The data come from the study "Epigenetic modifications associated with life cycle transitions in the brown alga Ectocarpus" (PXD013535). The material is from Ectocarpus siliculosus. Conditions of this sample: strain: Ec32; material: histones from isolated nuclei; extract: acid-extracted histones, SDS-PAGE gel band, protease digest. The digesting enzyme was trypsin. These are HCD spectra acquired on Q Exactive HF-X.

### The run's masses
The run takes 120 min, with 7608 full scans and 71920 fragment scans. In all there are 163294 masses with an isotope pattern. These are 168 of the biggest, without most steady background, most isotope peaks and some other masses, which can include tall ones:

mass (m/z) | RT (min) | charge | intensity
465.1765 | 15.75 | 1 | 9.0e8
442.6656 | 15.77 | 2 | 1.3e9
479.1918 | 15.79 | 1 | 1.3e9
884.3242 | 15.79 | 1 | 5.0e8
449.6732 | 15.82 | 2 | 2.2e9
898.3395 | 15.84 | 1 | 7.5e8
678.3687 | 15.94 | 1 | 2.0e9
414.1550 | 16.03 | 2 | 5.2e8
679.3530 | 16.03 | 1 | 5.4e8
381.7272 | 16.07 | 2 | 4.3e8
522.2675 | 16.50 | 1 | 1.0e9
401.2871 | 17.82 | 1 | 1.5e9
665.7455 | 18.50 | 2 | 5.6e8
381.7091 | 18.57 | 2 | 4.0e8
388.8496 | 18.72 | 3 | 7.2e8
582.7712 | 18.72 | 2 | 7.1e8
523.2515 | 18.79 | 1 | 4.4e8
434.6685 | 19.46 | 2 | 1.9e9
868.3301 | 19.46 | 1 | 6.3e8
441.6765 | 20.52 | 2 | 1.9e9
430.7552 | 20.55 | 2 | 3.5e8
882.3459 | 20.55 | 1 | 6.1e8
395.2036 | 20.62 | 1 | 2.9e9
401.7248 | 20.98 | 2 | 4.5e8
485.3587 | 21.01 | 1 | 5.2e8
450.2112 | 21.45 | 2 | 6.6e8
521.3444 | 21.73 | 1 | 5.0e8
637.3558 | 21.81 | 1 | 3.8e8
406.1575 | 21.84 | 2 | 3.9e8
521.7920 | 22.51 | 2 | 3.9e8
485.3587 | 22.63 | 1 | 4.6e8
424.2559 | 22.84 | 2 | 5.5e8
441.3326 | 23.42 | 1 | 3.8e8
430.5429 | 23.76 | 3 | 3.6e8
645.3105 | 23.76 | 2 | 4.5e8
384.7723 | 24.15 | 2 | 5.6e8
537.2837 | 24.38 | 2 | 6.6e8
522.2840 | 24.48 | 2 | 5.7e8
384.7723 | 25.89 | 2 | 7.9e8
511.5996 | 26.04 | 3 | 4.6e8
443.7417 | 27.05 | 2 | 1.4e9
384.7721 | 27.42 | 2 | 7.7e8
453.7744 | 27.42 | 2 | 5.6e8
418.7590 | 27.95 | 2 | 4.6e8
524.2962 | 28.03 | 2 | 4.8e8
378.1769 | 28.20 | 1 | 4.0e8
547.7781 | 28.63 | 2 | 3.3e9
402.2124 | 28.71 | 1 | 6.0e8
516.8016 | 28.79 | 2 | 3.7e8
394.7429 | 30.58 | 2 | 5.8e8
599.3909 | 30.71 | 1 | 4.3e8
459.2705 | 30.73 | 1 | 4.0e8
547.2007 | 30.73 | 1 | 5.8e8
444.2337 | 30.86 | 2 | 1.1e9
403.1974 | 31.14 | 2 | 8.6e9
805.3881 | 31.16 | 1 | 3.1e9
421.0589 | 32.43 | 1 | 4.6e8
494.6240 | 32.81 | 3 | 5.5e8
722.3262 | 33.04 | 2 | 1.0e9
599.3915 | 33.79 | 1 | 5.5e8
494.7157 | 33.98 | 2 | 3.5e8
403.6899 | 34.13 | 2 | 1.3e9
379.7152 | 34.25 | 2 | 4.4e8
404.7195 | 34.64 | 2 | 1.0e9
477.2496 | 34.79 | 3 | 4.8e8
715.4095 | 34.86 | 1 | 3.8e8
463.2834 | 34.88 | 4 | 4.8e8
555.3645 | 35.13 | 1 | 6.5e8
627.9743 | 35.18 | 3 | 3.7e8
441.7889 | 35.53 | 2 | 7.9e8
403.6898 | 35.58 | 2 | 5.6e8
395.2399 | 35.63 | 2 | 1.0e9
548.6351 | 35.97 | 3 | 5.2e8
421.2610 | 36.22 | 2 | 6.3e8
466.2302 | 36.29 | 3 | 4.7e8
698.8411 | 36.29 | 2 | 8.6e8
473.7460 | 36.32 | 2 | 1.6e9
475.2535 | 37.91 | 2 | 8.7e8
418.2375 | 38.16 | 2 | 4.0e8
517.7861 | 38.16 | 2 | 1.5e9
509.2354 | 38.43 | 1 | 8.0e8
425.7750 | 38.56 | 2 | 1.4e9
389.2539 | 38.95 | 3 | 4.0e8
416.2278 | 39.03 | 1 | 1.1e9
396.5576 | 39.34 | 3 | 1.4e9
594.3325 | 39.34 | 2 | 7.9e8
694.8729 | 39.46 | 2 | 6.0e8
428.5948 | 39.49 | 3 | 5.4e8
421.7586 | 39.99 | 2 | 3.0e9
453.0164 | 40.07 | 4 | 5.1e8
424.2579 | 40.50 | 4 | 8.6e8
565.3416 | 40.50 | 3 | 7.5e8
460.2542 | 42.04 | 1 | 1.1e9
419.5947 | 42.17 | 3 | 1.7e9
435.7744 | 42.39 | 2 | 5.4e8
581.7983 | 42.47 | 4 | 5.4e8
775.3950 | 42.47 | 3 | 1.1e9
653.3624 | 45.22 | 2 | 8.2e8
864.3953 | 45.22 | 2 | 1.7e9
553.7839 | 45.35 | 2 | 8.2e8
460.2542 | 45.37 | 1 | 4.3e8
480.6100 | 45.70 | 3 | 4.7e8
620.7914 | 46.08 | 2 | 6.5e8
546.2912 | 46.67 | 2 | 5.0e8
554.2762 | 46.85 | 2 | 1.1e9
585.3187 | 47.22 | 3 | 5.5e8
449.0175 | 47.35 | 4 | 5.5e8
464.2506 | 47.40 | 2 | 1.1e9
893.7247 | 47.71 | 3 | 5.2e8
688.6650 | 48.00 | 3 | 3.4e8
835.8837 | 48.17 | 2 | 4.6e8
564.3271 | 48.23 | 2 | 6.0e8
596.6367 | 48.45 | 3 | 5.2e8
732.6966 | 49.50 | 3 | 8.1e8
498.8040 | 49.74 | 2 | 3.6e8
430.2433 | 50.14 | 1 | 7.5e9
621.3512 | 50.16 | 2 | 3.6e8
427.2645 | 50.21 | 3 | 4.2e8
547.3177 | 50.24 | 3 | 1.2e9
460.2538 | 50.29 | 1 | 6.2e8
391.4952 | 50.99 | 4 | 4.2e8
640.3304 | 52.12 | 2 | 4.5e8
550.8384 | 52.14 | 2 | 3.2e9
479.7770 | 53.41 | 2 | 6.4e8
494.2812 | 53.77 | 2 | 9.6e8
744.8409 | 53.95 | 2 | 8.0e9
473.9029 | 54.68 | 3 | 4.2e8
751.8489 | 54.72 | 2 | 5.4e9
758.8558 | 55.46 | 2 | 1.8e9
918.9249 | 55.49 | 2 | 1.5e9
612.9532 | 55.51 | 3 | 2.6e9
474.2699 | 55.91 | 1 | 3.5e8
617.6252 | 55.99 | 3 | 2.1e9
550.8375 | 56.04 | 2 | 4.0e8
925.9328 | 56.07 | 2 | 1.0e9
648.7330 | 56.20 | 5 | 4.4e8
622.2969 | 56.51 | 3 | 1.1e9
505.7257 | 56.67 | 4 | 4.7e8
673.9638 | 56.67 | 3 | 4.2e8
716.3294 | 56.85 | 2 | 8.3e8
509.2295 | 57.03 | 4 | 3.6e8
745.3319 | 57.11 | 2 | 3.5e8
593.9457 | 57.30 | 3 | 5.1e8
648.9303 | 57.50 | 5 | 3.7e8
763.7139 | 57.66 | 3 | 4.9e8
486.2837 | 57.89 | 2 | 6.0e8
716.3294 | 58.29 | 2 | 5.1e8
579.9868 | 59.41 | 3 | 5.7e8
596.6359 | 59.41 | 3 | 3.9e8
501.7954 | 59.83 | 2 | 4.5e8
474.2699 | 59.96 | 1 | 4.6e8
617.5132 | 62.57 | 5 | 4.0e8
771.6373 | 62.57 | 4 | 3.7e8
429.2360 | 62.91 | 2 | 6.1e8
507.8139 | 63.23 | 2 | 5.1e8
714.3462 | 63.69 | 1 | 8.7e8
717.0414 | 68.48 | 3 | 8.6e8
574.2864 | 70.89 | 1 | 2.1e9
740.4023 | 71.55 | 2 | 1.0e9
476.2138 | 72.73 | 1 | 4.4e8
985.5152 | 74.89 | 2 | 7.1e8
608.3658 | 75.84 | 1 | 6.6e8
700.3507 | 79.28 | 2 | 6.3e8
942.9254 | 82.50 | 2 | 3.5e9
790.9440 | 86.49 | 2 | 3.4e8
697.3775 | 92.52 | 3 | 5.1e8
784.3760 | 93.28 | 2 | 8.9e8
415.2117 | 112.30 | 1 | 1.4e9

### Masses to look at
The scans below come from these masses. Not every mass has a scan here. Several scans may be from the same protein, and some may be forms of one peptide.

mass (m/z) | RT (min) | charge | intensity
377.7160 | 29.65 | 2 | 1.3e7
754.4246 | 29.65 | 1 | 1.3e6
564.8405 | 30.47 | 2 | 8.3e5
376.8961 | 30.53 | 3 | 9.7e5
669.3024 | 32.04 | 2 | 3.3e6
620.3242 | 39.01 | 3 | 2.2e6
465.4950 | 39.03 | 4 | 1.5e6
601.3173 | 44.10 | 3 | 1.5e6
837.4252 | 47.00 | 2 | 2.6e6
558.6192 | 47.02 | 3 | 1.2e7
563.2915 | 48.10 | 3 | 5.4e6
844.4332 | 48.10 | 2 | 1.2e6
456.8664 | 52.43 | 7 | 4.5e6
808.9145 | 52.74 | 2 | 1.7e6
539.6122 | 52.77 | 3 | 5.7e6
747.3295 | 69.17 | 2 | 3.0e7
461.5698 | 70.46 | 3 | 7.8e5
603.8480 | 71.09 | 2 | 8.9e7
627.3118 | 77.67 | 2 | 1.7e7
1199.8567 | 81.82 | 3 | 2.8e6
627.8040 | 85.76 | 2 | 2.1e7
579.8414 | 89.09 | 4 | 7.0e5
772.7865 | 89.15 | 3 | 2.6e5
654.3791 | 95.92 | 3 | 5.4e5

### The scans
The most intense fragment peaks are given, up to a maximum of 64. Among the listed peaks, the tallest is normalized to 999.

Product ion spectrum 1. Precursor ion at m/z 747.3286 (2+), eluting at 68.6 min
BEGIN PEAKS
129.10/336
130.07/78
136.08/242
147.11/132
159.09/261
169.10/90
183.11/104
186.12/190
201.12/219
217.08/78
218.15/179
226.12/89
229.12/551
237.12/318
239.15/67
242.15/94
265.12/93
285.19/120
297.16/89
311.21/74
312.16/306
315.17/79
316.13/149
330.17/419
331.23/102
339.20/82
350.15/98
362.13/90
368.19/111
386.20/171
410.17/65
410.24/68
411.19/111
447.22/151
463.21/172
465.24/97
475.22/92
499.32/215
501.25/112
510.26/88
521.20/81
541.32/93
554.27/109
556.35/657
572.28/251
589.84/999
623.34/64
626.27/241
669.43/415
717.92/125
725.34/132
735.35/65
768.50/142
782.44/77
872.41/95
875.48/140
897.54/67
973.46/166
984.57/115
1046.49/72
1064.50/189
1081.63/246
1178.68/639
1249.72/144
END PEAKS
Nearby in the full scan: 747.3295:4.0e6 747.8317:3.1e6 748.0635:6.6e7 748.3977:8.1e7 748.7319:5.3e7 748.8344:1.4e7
Candidates, best first: no confident match

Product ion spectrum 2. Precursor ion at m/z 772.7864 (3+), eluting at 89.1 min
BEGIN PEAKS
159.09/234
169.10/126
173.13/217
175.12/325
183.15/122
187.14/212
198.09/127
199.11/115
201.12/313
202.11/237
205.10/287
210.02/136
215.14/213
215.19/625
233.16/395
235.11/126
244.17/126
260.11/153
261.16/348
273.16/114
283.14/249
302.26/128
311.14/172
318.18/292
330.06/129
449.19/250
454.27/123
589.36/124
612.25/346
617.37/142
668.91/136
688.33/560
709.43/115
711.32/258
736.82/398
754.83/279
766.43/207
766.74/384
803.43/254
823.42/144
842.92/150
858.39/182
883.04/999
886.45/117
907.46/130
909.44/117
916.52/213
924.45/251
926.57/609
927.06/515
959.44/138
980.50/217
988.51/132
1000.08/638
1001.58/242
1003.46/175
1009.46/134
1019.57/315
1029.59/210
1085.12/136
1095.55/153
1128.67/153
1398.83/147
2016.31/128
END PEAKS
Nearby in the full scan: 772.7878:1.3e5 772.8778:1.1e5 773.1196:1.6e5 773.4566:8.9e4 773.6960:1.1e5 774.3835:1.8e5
Candidates, best first: {"FGIFSPAVVAAKVILGESRLNK": "99%"}
Source protein: Proton gradient regulation (PGR5, D7G229)
Ions assigned: 205.10 b2 | 261.16 y2 | 318.18 b3 | 617.37 y5 | 803.43 y7 | 883.04 y17++ | 916.52 y8 | 926.57 y18++ | 1000.08 y19++ | 1029.59 y9 | 1085.12 y21++ | 1128.67 y10 | 1398.83 y13

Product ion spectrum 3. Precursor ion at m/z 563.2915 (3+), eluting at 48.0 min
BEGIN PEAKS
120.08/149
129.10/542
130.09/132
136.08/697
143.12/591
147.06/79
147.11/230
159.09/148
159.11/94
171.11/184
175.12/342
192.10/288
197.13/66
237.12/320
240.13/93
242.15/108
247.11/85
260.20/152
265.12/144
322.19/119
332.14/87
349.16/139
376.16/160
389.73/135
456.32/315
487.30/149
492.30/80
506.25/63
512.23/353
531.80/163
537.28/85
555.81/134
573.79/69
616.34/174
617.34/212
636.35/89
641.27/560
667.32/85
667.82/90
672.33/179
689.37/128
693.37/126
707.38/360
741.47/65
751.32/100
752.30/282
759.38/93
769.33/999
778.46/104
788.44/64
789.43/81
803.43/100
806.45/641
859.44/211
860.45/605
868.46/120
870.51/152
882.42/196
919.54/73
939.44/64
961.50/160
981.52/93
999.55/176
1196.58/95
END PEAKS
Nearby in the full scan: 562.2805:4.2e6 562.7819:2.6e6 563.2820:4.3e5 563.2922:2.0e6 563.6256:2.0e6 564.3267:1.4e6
Candidates, best first: {"GIALHSQVIQEYC(cam)R(me)": "99%"}
Source protein: Proton gradient regulation (PGR5, D7G229)
Ions assigned: 136.08 imm Y | 143.12 a2 | 171.11 b2 | 242.15 b3 | 322.19 ALH internal | 332.14 y2-NH3 | 349.16 y2 | 376.16 y5-H2O++ | 492.30 b5 | 512.23 y3 | 641.27 y4 | 667.32 y10++ | 667.82 y10++ 13C | 689.37 b7-H2O | 707.38 b7 | 751.32 y5-H2O | 752.30 y5-NH3 | 759.38 y12++ | 769.33 y5 | 778.46 a8 | 788.44 b8-H2O | 789.43 b8-NH3 | 806.45 b8 | 882.42 y6 | 919.54 b9 | 1196.58 y9

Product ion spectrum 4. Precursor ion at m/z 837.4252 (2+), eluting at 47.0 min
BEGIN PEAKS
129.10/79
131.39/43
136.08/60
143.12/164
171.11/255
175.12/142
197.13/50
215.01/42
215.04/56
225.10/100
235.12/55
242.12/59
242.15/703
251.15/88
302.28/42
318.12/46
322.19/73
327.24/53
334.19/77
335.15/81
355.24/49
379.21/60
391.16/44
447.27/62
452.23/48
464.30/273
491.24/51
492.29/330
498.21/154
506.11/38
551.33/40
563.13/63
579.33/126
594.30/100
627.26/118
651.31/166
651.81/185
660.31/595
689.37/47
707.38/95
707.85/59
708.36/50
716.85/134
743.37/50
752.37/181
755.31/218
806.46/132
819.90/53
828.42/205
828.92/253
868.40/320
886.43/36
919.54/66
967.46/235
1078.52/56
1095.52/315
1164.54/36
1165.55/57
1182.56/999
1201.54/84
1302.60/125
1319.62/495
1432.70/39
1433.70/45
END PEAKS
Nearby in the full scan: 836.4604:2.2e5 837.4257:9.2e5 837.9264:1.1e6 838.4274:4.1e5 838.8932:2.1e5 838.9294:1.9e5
Against scan 3, this peptide measures about 14.02 Da lighter. Shared peaks include scan 3's b2, b3, b5, b7, b8 and b9. Shifted by that mass: scan 3's y2 to 335.15, y3 to 498.21, y4 to 627.26, y5 to 755.31, y6 to 868.40.
Candidates, best first: {"GIALHSQVIQEYC(cam)R": "99%"}
Source protein: Proton gradient regulation (PGR5, D7G229)
Ions assigned: 136.08 imm Y | 143.12 a2 | 171.11 b2 | 175.12 y1 | 225.10 HS internal | 242.15 b3 | 251.15 LH internal | 318.12 y2-NH3 | 322.19 ALH internal | 327.24 a4 | 335.15 y2 | 355.24 b4 | 452.23 HSQV internal | 464.30 a5 | 492.29 b5 | 498.21 y3 | 551.33 a6 | 579.33 b6 | 627.26 y4 | 651.31 y10-H2O++ | 651.81 y10-NH3++ | 660.31 y10++ | 689.37 b7-H2O | 707.38 b7 | 707.85 y11-H2O++ | 716.85 y11++ | 743.37 y12-H2O++ | 752.37 y12++ | 755.31 y5 | 806.46 b8 | 828.42 parent-H2O++ | 828.92 parent-NH3++ | 868.40 y6 | 919.54 b9 | 967.46 y7 | 1095.52 y8 | 1164.54 y9-H2O | 1182.56 y9 | 1302.60 y10-NH3 | 1319.62 y10 | 1432.70 y11 | 1433.70 y11 13C

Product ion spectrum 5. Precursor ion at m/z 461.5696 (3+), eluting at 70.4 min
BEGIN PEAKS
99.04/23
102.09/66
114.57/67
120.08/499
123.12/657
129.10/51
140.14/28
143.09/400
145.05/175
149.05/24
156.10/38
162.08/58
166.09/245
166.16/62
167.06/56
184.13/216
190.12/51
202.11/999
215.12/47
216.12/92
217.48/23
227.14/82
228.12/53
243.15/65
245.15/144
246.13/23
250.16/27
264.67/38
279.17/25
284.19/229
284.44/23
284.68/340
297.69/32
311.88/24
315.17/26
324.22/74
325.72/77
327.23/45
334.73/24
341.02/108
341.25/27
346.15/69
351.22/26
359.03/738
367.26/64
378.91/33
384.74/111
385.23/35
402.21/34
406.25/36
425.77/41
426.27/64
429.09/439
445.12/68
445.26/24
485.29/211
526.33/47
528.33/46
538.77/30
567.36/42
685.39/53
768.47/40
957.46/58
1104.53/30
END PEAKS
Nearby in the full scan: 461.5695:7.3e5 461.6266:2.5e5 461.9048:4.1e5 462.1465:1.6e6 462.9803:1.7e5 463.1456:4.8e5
Candidates, best first: unknown

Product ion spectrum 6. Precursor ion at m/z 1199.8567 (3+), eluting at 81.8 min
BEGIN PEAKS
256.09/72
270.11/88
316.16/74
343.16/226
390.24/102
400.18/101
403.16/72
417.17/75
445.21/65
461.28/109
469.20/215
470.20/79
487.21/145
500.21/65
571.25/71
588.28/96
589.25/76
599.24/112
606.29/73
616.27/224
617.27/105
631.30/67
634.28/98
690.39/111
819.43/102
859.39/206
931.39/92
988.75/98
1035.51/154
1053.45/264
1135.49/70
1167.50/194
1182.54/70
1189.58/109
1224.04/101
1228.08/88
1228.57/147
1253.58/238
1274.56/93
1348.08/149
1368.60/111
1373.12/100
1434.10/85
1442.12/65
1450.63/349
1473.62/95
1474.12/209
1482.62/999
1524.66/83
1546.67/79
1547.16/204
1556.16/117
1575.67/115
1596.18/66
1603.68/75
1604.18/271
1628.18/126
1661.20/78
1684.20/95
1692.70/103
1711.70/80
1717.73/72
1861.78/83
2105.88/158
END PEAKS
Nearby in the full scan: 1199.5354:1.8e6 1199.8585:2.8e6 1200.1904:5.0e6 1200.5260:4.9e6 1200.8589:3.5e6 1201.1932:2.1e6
Candidates, best first: no confident match

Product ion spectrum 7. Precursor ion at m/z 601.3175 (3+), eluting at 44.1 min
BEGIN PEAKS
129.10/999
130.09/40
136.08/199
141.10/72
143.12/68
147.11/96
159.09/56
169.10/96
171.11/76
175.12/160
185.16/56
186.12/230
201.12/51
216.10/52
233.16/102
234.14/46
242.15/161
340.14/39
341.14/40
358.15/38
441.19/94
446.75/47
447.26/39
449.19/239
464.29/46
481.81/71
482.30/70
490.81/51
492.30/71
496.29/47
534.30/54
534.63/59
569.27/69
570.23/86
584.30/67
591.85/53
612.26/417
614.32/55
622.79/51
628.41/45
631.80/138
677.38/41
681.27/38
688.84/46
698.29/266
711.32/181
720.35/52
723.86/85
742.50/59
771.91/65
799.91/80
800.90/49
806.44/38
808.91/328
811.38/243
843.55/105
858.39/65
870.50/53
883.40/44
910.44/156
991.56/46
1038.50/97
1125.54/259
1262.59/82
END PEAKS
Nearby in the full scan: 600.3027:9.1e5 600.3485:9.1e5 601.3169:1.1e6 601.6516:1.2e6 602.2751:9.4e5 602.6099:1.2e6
Candidates, best first: {"GKGIALHSQVIQEYCR": "99%"}
Source protein: Proton gradient regulation (PGR5, D7G229)
Ions assigned: 136.08 imm Y | 143.12 GI-CO internal | 169.10 b2-NH3 | 171.11 GI internal | 175.12 y1 | 186.12 b2 | 216.10 SQ internal | 242.15 IQ internal | 441.19 y3 | 446.75 b9++ | 496.29 b10++ | 570.23 y4 | 622.79 y10-H2O++ | 631.80 y10++ | 681.27 y5-NH3 | 698.29 y5 | 723.86 y12++ | 799.91 y14-H2O++ | 808.91 y14++ | 811.38 y6 | 910.44 y7 | 991.56 b10 | 1038.50 y8 | 1125.54 y9 | 1262.59 y10

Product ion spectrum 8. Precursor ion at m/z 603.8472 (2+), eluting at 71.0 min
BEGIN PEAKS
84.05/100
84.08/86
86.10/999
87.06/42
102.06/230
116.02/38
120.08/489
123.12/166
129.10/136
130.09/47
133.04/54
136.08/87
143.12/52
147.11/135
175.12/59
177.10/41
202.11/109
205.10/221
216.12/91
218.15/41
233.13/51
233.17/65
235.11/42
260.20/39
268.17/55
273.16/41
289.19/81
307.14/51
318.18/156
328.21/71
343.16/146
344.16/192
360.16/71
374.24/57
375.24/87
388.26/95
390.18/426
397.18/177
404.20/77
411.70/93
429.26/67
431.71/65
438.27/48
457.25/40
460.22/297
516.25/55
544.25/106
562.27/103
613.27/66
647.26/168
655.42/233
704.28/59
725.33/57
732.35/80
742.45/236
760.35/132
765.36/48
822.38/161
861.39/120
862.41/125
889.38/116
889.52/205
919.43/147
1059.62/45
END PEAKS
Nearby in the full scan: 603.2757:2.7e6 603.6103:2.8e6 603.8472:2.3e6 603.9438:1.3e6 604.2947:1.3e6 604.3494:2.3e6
Compared with scan 2, the neutral mass is about 1109.66 Da lighter. Recurring here: that scan's b2 and b3. Shifted by that mass, divided by the ion's charge: that scan's y17++ to 328.21 (y7++ here).
Candidates, best first: {"FGIFSPAVVAAK": "99%"}
Source protein: Proton gradient regulation (PGR5, D7G229)
Ions assigned: 84.08 imm K-NH3 | 86.10 imm L/I | 120.08 imm F | 129.10 y1-H2O | 130.09 y1-NH3 | 147.11 y1 | 177.10 a2 | 205.10 b2 | 218.15 y2 | 268.17 PAV internal | 289.19 y3 | 318.18 b3 | 328.21 y7++ | 388.26 y4 | 438.27 PAVVA internal | 655.42 y7 | 742.45 y8 | 889.52 y9 | 1059.62 y11

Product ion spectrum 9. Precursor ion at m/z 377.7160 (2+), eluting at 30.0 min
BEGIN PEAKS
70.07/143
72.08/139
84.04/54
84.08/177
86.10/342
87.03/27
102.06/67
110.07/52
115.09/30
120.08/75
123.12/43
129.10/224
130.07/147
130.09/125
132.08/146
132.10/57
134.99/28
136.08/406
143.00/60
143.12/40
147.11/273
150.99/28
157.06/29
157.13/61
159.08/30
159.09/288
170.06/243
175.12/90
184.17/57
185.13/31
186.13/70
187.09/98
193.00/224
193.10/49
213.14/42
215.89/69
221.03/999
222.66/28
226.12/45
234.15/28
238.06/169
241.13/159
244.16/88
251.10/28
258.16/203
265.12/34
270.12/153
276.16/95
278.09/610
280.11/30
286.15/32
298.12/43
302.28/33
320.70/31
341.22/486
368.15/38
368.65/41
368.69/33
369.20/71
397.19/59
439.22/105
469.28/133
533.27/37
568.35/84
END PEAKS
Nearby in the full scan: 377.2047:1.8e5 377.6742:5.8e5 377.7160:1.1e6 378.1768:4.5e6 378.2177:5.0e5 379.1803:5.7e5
Candidates, best first: {"WVGAPPK": "99%"}
Source protein: Proton gradient regulation (PGR5, D7G229)
Ions assigned: 70.07 imm P | 72.08 imm V | 84.08 imm K-NH3 | 129.10 y1-H2O | 130.09 y1-NH3 | 147.11 y1 | 159.09 imm W | 226.12 GAP internal | 244.16 y2 | 258.16 a2 | 286.15 b2 | 341.22 y3 | 369.20 parent-NH3++ | 469.28 y5 | 568.35 y6

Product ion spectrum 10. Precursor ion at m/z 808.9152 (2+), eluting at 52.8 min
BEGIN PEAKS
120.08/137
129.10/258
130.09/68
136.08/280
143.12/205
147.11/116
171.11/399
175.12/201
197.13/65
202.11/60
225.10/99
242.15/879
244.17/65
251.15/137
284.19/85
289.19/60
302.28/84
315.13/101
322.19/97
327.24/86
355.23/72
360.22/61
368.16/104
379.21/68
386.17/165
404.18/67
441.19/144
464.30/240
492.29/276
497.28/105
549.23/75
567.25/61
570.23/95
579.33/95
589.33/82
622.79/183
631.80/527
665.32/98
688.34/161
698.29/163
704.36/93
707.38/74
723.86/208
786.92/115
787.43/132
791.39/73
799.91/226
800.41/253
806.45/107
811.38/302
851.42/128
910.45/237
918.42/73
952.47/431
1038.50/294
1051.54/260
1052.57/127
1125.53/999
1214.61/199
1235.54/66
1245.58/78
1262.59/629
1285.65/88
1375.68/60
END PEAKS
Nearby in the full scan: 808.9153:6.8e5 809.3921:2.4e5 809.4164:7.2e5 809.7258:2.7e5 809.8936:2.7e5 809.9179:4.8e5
Against scan 4, this peptide measures about 57.02 Da lighter. The peaks in common include scan 4's b2, b3, b4, b5, b6, b7, b8 and y1. Shifted by that mass: scan 4's y3 to 441.19, y4 to 570.23, y5 to 698.29, y6 to 811.38, y7 to 910.45.
Candidates, best first: {"GIALHSQVIQEYCR": "99%"}
Source protein: Proton gradient regulation (PGR5, D7G229)
Ions assigned: 136.08 imm Y | 143.12 a2 | 171.11 b2 | 175.12 y1 | 225.10 HS internal | 242.15 b3 | 251.15 LH internal | 322.19 ALH internal | 327.24 a4 | 355.23 b4 | 441.19 y3 | 464.30 a5 | 492.29 b5 | 570.23 y4 | 579.33 b6 | 622.79 y10-H2O++ | 631.80 y10++ | 688.34 y11++ | 698.29 y5 | 707.38 b7 | 723.86 y12++ | 799.91 parent-H2O++ | 800.41 parent-NH3++ | 806.45 b8 | 811.38 y6 | 910.45 y7 | 1038.50 y8 | 1125.53 y9 | 1262.59 y10 | 1375.68 y11

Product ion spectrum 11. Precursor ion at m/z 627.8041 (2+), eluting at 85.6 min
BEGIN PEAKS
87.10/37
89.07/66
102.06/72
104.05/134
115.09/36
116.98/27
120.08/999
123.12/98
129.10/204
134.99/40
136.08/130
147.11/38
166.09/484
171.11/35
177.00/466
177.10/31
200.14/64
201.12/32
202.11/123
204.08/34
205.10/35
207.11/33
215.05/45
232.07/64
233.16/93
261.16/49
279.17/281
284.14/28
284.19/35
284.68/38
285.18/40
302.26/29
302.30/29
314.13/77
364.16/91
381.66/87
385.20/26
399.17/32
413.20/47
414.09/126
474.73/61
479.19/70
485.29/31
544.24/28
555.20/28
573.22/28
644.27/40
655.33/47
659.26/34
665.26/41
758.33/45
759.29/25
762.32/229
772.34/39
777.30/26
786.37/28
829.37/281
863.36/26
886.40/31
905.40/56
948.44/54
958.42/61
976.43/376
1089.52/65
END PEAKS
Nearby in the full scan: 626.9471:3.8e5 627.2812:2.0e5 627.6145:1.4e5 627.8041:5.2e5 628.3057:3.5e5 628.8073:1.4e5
Candidates, best first: {"AKGN(deam)GDDLGFLF": "90%"}
Source protein: Proton gradient regulation (PGR5, D7G229)
Ions assigned: 120.08 imm F | 166.09 y1 | 171.11 LG internal | 177.10 GF-CO internal | 200.14 b2 | 205.10 GF internal | 261.16 y2-H2O | 279.17 y2 | 544.24 b6 | 659.26 b7 | 772.34 b8 | 829.37 b9 | 948.44 a10 | 958.42 b10-H2O | 976.43 b10 | 1089.52 b11

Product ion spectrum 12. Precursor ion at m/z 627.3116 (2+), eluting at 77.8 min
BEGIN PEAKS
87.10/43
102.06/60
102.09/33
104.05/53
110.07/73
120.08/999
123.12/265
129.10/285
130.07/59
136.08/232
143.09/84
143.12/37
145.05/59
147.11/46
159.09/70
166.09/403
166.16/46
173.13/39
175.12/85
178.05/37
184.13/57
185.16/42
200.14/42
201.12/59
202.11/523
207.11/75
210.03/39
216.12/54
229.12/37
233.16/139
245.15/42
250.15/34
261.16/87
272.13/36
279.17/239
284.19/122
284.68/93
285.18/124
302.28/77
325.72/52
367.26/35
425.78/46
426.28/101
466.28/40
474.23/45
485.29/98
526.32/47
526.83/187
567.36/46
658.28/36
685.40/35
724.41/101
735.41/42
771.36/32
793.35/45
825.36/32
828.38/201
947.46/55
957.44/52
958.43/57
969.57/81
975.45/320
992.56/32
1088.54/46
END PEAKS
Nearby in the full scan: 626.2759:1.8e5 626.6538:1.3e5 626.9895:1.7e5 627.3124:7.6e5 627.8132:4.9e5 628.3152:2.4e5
Relative to scan 11, this peptide measures about 0.98 Da lighter. Shared peaks include scan 11's b2, y1 and y2. Shifted by that mass: that scan's b7 to 658.28, b8 to 771.36, b9 to 828.38, b10 to 975.45, b11 to 1088.54.
Candidates, best first: {"AKGNGDDLGFLF": "99%"}
Source protein: Proton gradient regulation (PGR5, D7G229)
Ions assigned: 120.08 imm F | 166.09 y1 | 200.14 b2 | 261.16 y2-H2O | 272.13 b6++ | 279.17 y2 | 658.28 b7 | 771.36 b8 | 828.38 b9 | 947.46 a10 | 957.44 b10-H2O | 958.43 b10-NH3 | 975.45 b10 | 1088.54 b11

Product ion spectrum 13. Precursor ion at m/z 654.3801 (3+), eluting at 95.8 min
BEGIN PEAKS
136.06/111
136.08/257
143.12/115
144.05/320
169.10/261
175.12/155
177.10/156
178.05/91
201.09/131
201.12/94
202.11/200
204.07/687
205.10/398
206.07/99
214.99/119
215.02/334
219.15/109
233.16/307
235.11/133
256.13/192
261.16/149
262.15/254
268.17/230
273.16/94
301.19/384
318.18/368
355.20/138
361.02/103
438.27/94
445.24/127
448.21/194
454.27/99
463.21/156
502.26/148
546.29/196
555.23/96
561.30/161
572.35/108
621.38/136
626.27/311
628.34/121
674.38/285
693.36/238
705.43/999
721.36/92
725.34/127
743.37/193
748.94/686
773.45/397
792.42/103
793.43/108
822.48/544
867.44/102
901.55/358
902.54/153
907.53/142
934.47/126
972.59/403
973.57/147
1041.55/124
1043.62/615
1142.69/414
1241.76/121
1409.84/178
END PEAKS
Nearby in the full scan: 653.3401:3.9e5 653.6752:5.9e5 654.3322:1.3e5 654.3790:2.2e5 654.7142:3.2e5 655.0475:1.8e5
Compared with scan 2, this peptide measures about 355.22 Da lighter. Recurring here: that scan's b2 and b3. Moved by the same mass: scan 2's y5 to 262.15 (y2 here), y7 to 448.21 (y4 here), y8 to 561.30 (y5 here), y9 to 674.38 (y6 here), y10 to 773.45 (y7 here).
Candidates, best first: {"FGIFSPAVVAAKVILGESR": "99%"}
Source protein: Proton gradient regulation (PGR5, D7G229)
Ions assigned: 169.10 PA internal | 175.12 y1 | 177.10 a2 | 205.10 b2 | 235.11 FS internal | 256.13 SPA internal | 262.15 y2 | 268.17 PAV internal | 318.18 b3 | 355.20 SPAV internal | 438.27 PAVVA internal | 448.21 y4 | 561.30 y5 | 621.38 y12++ | 674.38 y6 | 705.43 y14++ | 748.94 y15++ | 773.45 y7 | 822.48 y16++ | 901.55 y8 | 907.53 y18++ | 972.59 y9 | 1043.62 y10 | 1142.69 y11 | 1241.76 y12 | 1409.84 y14
Likely co-fragmented peptide: FLSQPFFVAEVFTGSPGK (3+, m/z 653.34): 261.16 b2 | 301.19 y3 | 445.24 y5 | 546.29 y6 | 693.36 y7 | 792.42 y8 | 867.44 b7

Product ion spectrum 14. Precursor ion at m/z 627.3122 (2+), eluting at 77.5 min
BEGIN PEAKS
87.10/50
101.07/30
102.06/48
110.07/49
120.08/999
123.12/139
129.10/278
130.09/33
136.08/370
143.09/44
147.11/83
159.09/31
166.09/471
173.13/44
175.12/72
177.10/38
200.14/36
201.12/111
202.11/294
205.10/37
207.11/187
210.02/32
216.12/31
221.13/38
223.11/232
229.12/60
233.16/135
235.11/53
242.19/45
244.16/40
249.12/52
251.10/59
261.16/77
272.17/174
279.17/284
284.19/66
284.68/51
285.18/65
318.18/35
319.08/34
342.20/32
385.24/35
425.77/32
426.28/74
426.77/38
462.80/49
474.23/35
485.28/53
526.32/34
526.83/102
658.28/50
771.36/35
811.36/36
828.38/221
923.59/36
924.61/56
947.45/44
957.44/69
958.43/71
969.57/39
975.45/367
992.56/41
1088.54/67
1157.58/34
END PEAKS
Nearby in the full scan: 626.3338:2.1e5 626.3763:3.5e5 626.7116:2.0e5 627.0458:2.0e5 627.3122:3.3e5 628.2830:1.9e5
Same precursor as scan 12 and at about the same time. Recurring here: that scan's b2, b7, b8, b9, b10, b11, y1 and y2.
Candidates, best first: {"AKGNGDDLGFLF": "99%"}
Source protein: Proton gradient regulation (PGR5, D7G229)
Ions assigned: 120.08 imm F | 166.09 y1 | 177.10 GF-CO internal | 200.14 b2 | 201.12 DL-CO internal | 205.10 GF internal | 229.12 DL internal | 261.16 y2-H2O | 279.17 y2 | 318.18 LGF internal | 658.28 b7 | 771.36 b8 | 811.36 b9-NH3 | 828.38 b9 | 947.45 a10 | 957.44 b10-H2O | 958.43 b10-NH3 | 975.45 b10 | 1088.54 b11

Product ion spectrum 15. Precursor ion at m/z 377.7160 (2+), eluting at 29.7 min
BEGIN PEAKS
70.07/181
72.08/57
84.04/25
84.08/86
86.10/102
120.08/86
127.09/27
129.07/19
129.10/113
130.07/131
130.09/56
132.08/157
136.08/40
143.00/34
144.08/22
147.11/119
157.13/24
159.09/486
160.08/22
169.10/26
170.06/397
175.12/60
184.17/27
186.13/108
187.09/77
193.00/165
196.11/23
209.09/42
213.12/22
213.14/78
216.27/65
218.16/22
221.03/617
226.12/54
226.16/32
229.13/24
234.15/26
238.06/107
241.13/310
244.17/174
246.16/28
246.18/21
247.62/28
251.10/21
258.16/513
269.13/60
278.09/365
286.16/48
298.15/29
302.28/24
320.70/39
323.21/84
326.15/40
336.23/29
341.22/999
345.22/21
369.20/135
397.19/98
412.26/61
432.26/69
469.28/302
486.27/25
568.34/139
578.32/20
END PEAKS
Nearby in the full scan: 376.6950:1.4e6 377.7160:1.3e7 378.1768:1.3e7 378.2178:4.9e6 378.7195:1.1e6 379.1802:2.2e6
Same precursor as scan 9 and at about the same time. Shared peaks include scan 9's b2, y1, y2, y3, y5 and y6.
Candidates, best first: {"WVGAPPK": "99%"}
Source protein: Proton gradient regulation (PGR5, D7G229)
Ions assigned: 70.07 imm P | 72.08 imm V | 84.08 imm K-NH3 | 129.07 GA internal | 129.10 y1-H2O | 130.09 y1-NH3 | 147.11 y1 | 159.09 imm W | 169.10 AP internal | 226.12 GAP internal | 226.16 y2-H2O | 244.17 y2 | 258.16 a2 | 286.16 b2 | 323.21 y3-H2O | 341.22 y3 | 369.20 parent-NH3++ | 412.26 y4 | 469.28 y5 | 568.34 y6

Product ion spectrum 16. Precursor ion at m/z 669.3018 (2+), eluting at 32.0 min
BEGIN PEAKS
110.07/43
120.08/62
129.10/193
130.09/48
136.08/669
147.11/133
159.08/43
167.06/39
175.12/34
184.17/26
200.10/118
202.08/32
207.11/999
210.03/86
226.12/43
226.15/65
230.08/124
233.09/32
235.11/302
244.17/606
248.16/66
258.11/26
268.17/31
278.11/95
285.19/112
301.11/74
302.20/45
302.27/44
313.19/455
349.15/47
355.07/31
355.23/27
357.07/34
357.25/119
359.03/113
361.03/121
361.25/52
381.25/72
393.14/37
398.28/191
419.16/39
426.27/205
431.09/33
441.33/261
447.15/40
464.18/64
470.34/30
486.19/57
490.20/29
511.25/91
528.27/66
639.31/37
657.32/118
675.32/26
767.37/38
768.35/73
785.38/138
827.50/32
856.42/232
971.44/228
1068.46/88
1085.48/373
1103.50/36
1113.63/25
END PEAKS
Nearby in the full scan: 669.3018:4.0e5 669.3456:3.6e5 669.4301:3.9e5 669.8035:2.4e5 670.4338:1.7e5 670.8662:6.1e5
Candidates, best first: not identified

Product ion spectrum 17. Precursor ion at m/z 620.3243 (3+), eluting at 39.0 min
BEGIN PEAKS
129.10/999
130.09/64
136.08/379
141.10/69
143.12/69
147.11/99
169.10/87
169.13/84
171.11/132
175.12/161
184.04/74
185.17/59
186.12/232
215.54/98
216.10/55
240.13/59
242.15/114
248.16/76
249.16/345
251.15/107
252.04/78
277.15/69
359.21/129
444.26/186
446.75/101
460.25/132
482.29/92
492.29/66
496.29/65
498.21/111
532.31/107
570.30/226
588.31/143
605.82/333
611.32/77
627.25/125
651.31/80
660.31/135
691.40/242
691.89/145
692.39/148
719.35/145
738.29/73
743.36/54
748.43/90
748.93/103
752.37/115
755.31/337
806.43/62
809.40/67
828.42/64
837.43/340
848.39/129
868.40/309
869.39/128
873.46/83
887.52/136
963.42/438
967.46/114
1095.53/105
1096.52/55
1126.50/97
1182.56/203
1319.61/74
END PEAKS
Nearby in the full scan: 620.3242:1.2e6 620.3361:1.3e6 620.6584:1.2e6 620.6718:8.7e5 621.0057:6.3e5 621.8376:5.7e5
Relative to scan 7, the neutral mass is about 57.02 Da heavier. The peaks in common include scan 7's b2, b9++, b10++ and y1. Moved by the same mass: scan 7's y3 to 498.21, y4 to 627.25, y5 to 755.31, y6 to 868.40, y7 to 967.46.
Candidates, best first: {"GKGIALHSQVIQEYC(cam)R": "99%"}
Source protein: Proton gradient regulation (PGR5, D7G229)
Ions assigned: 136.08 imm Y | 169.10 b2-NH3 | 175.12 y1 | 186.12 b2 | 242.15 GIA internal | 446.75 b9++ | 496.29 b10++ | 498.21 y3 | 627.25 y4 | 651.31 y10-H2O++ | 660.31 y10++ | 738.29 y5-NH3 | 752.37 y12++ | 755.31 y5 | 828.42 y14-H2O++ | 837.43 y14++ | 868.40 y6 | 967.46 y7 | 1095.53 y8 | 1182.56 y9 | 1319.61 y10

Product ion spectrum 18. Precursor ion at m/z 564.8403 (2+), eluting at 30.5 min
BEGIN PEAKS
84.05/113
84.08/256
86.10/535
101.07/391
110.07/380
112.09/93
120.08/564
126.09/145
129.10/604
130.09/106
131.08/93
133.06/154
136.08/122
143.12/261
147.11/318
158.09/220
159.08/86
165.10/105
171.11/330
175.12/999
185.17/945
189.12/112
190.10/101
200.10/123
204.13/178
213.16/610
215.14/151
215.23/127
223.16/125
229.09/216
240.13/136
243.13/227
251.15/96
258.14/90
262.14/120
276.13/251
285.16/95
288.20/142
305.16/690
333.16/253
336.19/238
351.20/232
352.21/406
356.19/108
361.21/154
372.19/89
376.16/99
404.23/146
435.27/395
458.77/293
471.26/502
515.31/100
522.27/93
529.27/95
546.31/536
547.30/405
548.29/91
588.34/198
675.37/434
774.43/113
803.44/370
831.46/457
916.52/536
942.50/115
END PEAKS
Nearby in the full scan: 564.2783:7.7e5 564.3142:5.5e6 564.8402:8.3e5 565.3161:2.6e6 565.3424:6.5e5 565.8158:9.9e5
Candidates, best first: {"VILGESRLNK": "90%"}
Source protein: Proton gradient regulation (PGR5, D7G229)
Ions assigned: 84.05 imm E-H2O | 84.08 imm K-NH3 | 86.10 imm L/I | 112.09 imm R-NH3 | 129.10 y1-H2O | 130.09 y1-NH3 | 147.11 y1 | 185.17 a2 | 213.16 b2 | 458.77 y8++ | 515.31 y9++ | 803.44 y7 | 916.52 y8

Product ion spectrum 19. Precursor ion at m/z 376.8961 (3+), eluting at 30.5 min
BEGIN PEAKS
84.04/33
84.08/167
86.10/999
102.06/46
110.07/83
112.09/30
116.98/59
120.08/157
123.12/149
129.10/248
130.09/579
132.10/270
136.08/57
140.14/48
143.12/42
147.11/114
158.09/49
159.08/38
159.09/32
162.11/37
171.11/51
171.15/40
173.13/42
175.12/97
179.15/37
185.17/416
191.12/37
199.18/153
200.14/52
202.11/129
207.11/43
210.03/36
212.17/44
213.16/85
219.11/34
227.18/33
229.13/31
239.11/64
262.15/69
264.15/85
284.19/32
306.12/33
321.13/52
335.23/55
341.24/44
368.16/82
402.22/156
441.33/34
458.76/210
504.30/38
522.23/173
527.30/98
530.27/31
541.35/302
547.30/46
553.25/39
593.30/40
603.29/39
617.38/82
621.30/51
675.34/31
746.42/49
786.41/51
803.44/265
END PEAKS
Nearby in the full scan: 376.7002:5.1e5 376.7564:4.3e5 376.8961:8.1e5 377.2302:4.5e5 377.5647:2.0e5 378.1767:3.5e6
The same neutral mass as scan 18, in a different charge state and at about the same time. Recurring here: that scan's b2, y1, y7 and y8++.
Candidates, best first: {"VILGESRLNK": "99%"}
Source protein: Proton gradient regulation (PGR5, D7G229)
Ions assigned: 84.04 imm E-H2O | 84.08 imm K-NH3 | 86.10 imm L/I | 102.06 imm E | 112.09 imm R-NH3 | 129.10 y1-H2O | 130.09 y1-NH3 | 143.12 LG-CO internal | 147.11 y1 | 171.11 LG internal | 185.17 a2 | 199.18 IL-CO internal | 213.16 b2 | 227.18 IL internal | 402.22 y7++ | 458.76 y8++ | 617.38 y5 | 746.42 y6 | 786.41 y7-NH3 | 803.44 y7

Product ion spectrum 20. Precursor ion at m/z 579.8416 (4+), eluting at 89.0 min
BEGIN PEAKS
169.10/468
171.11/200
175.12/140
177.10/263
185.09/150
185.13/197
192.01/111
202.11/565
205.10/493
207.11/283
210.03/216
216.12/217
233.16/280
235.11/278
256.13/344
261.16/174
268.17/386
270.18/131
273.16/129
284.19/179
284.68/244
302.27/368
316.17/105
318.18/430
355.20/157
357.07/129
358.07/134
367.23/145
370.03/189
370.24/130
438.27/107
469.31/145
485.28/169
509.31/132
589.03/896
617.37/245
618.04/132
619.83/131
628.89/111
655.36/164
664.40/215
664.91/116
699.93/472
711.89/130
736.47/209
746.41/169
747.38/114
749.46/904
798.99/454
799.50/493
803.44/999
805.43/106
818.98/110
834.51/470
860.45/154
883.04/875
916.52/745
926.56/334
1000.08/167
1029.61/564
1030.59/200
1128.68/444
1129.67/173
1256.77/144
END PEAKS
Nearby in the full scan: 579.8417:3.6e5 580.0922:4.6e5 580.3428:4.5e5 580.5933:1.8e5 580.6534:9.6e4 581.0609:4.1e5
The same neutral mass as scan 2, at another charge and at about the same time. The peaks in common include that scan's y5, y7, y8, y9, y10, y17++, y18++ and y19++.
Candidates, best first: {"FGIFSPAVVAAKVILGESRLNK": "99%"}
Source protein: Proton gradient regulation (PGR5, D7G229)
Ions assigned: 169.10 PA internal | 171.11 GI internal | 177.10 a2 | 185.09 SP internal | 205.10 b2 | 207.11 FS-CO internal | 235.11 FS internal | 256.13 SPA internal | 261.16 y2 | 268.17 PAV internal | 270.18 AVV internal | 318.18 b3 | 355.20 SPAV internal | 367.23 PAVV internal | 370.24 VAAK internal | 438.27 PAVVA internal | 509.31 PAVVAA internal | 589.03 y17+++ | 617.37 y5 | 618.04 y18+++ | 628.89 y11++ | 664.40 y12++ | 699.93 y13++ | 746.41 y6 | 749.46 y14++ | 798.99 y15++ | 803.44 y7 | 834.51 y16++ | 883.04 y17++ | 916.52 y8 | 926.56 y18++ | 1000.08 y19++ | 1029.61 y9 | 1128.68 y10 | 1256.77 y11

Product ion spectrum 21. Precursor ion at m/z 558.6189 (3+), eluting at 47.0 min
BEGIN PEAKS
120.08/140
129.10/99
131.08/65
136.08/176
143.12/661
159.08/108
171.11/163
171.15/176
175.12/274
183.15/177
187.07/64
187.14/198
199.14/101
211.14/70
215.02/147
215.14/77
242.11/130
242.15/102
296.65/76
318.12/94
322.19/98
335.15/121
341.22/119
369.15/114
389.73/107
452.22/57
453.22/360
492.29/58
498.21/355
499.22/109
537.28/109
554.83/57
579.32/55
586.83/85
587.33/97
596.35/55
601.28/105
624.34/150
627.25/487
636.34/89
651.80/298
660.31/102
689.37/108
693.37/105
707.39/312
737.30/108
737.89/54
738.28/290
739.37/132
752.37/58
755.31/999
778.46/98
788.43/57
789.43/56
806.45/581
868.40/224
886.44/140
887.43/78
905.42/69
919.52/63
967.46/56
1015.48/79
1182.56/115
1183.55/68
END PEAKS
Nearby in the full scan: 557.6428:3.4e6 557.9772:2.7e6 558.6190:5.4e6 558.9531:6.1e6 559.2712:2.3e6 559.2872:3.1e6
Same neutral mass as scan 4, in a different charge state and at about the same time. Shared peaks include scan 4's y3, y4, y5, y6, y7, y9, y10++ and y12++.
Candidates, best first: {"GIALHSQVIQEYC(cam)R": "99%"}
Source protein: Proton gradient regulation (PGR5, D7G229)
Ions assigned: 136.08 imm Y | 143.12 a2 | 171.11 b2 | 175.12 y1 | 242.15 b3 | 318.12 y2-NH3 | 322.19 ALH internal | 335.15 y2 | 341.22 QVI internal | 369.15 y5-H2O++ | 452.22 HSQV internal | 492.29 b5 | 498.21 y3 | 579.32 b6 | 627.25 y4 | 651.80 y10-NH3++ | 660.31 y10++ | 689.37 b7-H2O | 707.39 b7 | 737.30 y5-H2O | 738.28 y5-NH3 | 752.37 y12++ | 755.31 y5 | 778.46 a8 | 788.43 b8-H2O | 789.43 b8-NH3 | 806.45 b8 | 868.40 y6 | 919.52 b9 | 967.46 y7 | 1182.56 y9
Likely co-fragmented peptide: GTTITGEEFDSSFKR (3+, m/z 558.94): 159.08 b2 | 624.34 y5 | 739.37 y6 | 886.44 y7 | 1015.48 y8

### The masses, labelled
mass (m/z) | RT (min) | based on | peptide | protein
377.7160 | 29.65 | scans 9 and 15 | WVGAPPK | PGR5
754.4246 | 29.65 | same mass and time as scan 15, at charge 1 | WVGAPPK | PGR5
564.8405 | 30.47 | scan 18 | VILGESRLNK | PGR5
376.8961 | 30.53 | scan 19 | VILGESRLNK | PGR5
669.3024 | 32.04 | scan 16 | unknown | -
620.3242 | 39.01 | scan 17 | GKGIALHSQVIQEYC(cam)R | PGR5
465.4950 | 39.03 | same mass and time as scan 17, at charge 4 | GKGIALHSQVIQEYC(cam)R | PGR5
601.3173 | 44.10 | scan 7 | GKGIALHSQVIQEYCR | PGR5
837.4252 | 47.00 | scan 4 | GIALHSQVIQEYC(cam)R | PGR5
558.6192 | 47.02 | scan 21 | GIALHSQVIQEYC(cam)R | PGR5
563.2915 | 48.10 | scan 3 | GIALHSQVIQEYC(cam)R(me) | PGR5
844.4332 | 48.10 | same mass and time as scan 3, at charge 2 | GIALHSQVIQEYC(cam)R(me) | PGR5
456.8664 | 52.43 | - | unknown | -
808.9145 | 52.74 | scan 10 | GIALHSQVIQEYCR | PGR5
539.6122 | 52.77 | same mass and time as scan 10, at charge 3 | GIALHSQVIQEYCR | PGR5
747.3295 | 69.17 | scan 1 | unknown | -
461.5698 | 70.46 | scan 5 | unknown | -
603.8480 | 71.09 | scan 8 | FGIFSPAVVAAK | PGR5
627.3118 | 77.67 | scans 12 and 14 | AKGNGDDLGFLF | PGR5
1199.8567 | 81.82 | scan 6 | unknown | -
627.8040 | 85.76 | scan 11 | AKGN(deam)GDDLGFLF | PGR5
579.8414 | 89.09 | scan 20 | FGIFSPAVVAAKVILGESRLNK | PGR5
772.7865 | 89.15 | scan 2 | FGIFSPAVVAAKVILGESRLNK | PGR5
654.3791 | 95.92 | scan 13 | FGIFSPAVVAAKVILGESR | PGR5

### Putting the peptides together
- Scans 2, 3, 4, 7, 8, 9, 10, 11, 12, 13, 14, 15, 17, 18, 19, 20 and 21: 8 peptides of Proton gradient regulation (PGR5, D7G229). These scans cover residues 78-99, 102-124 and 133-144 of its 144 residues.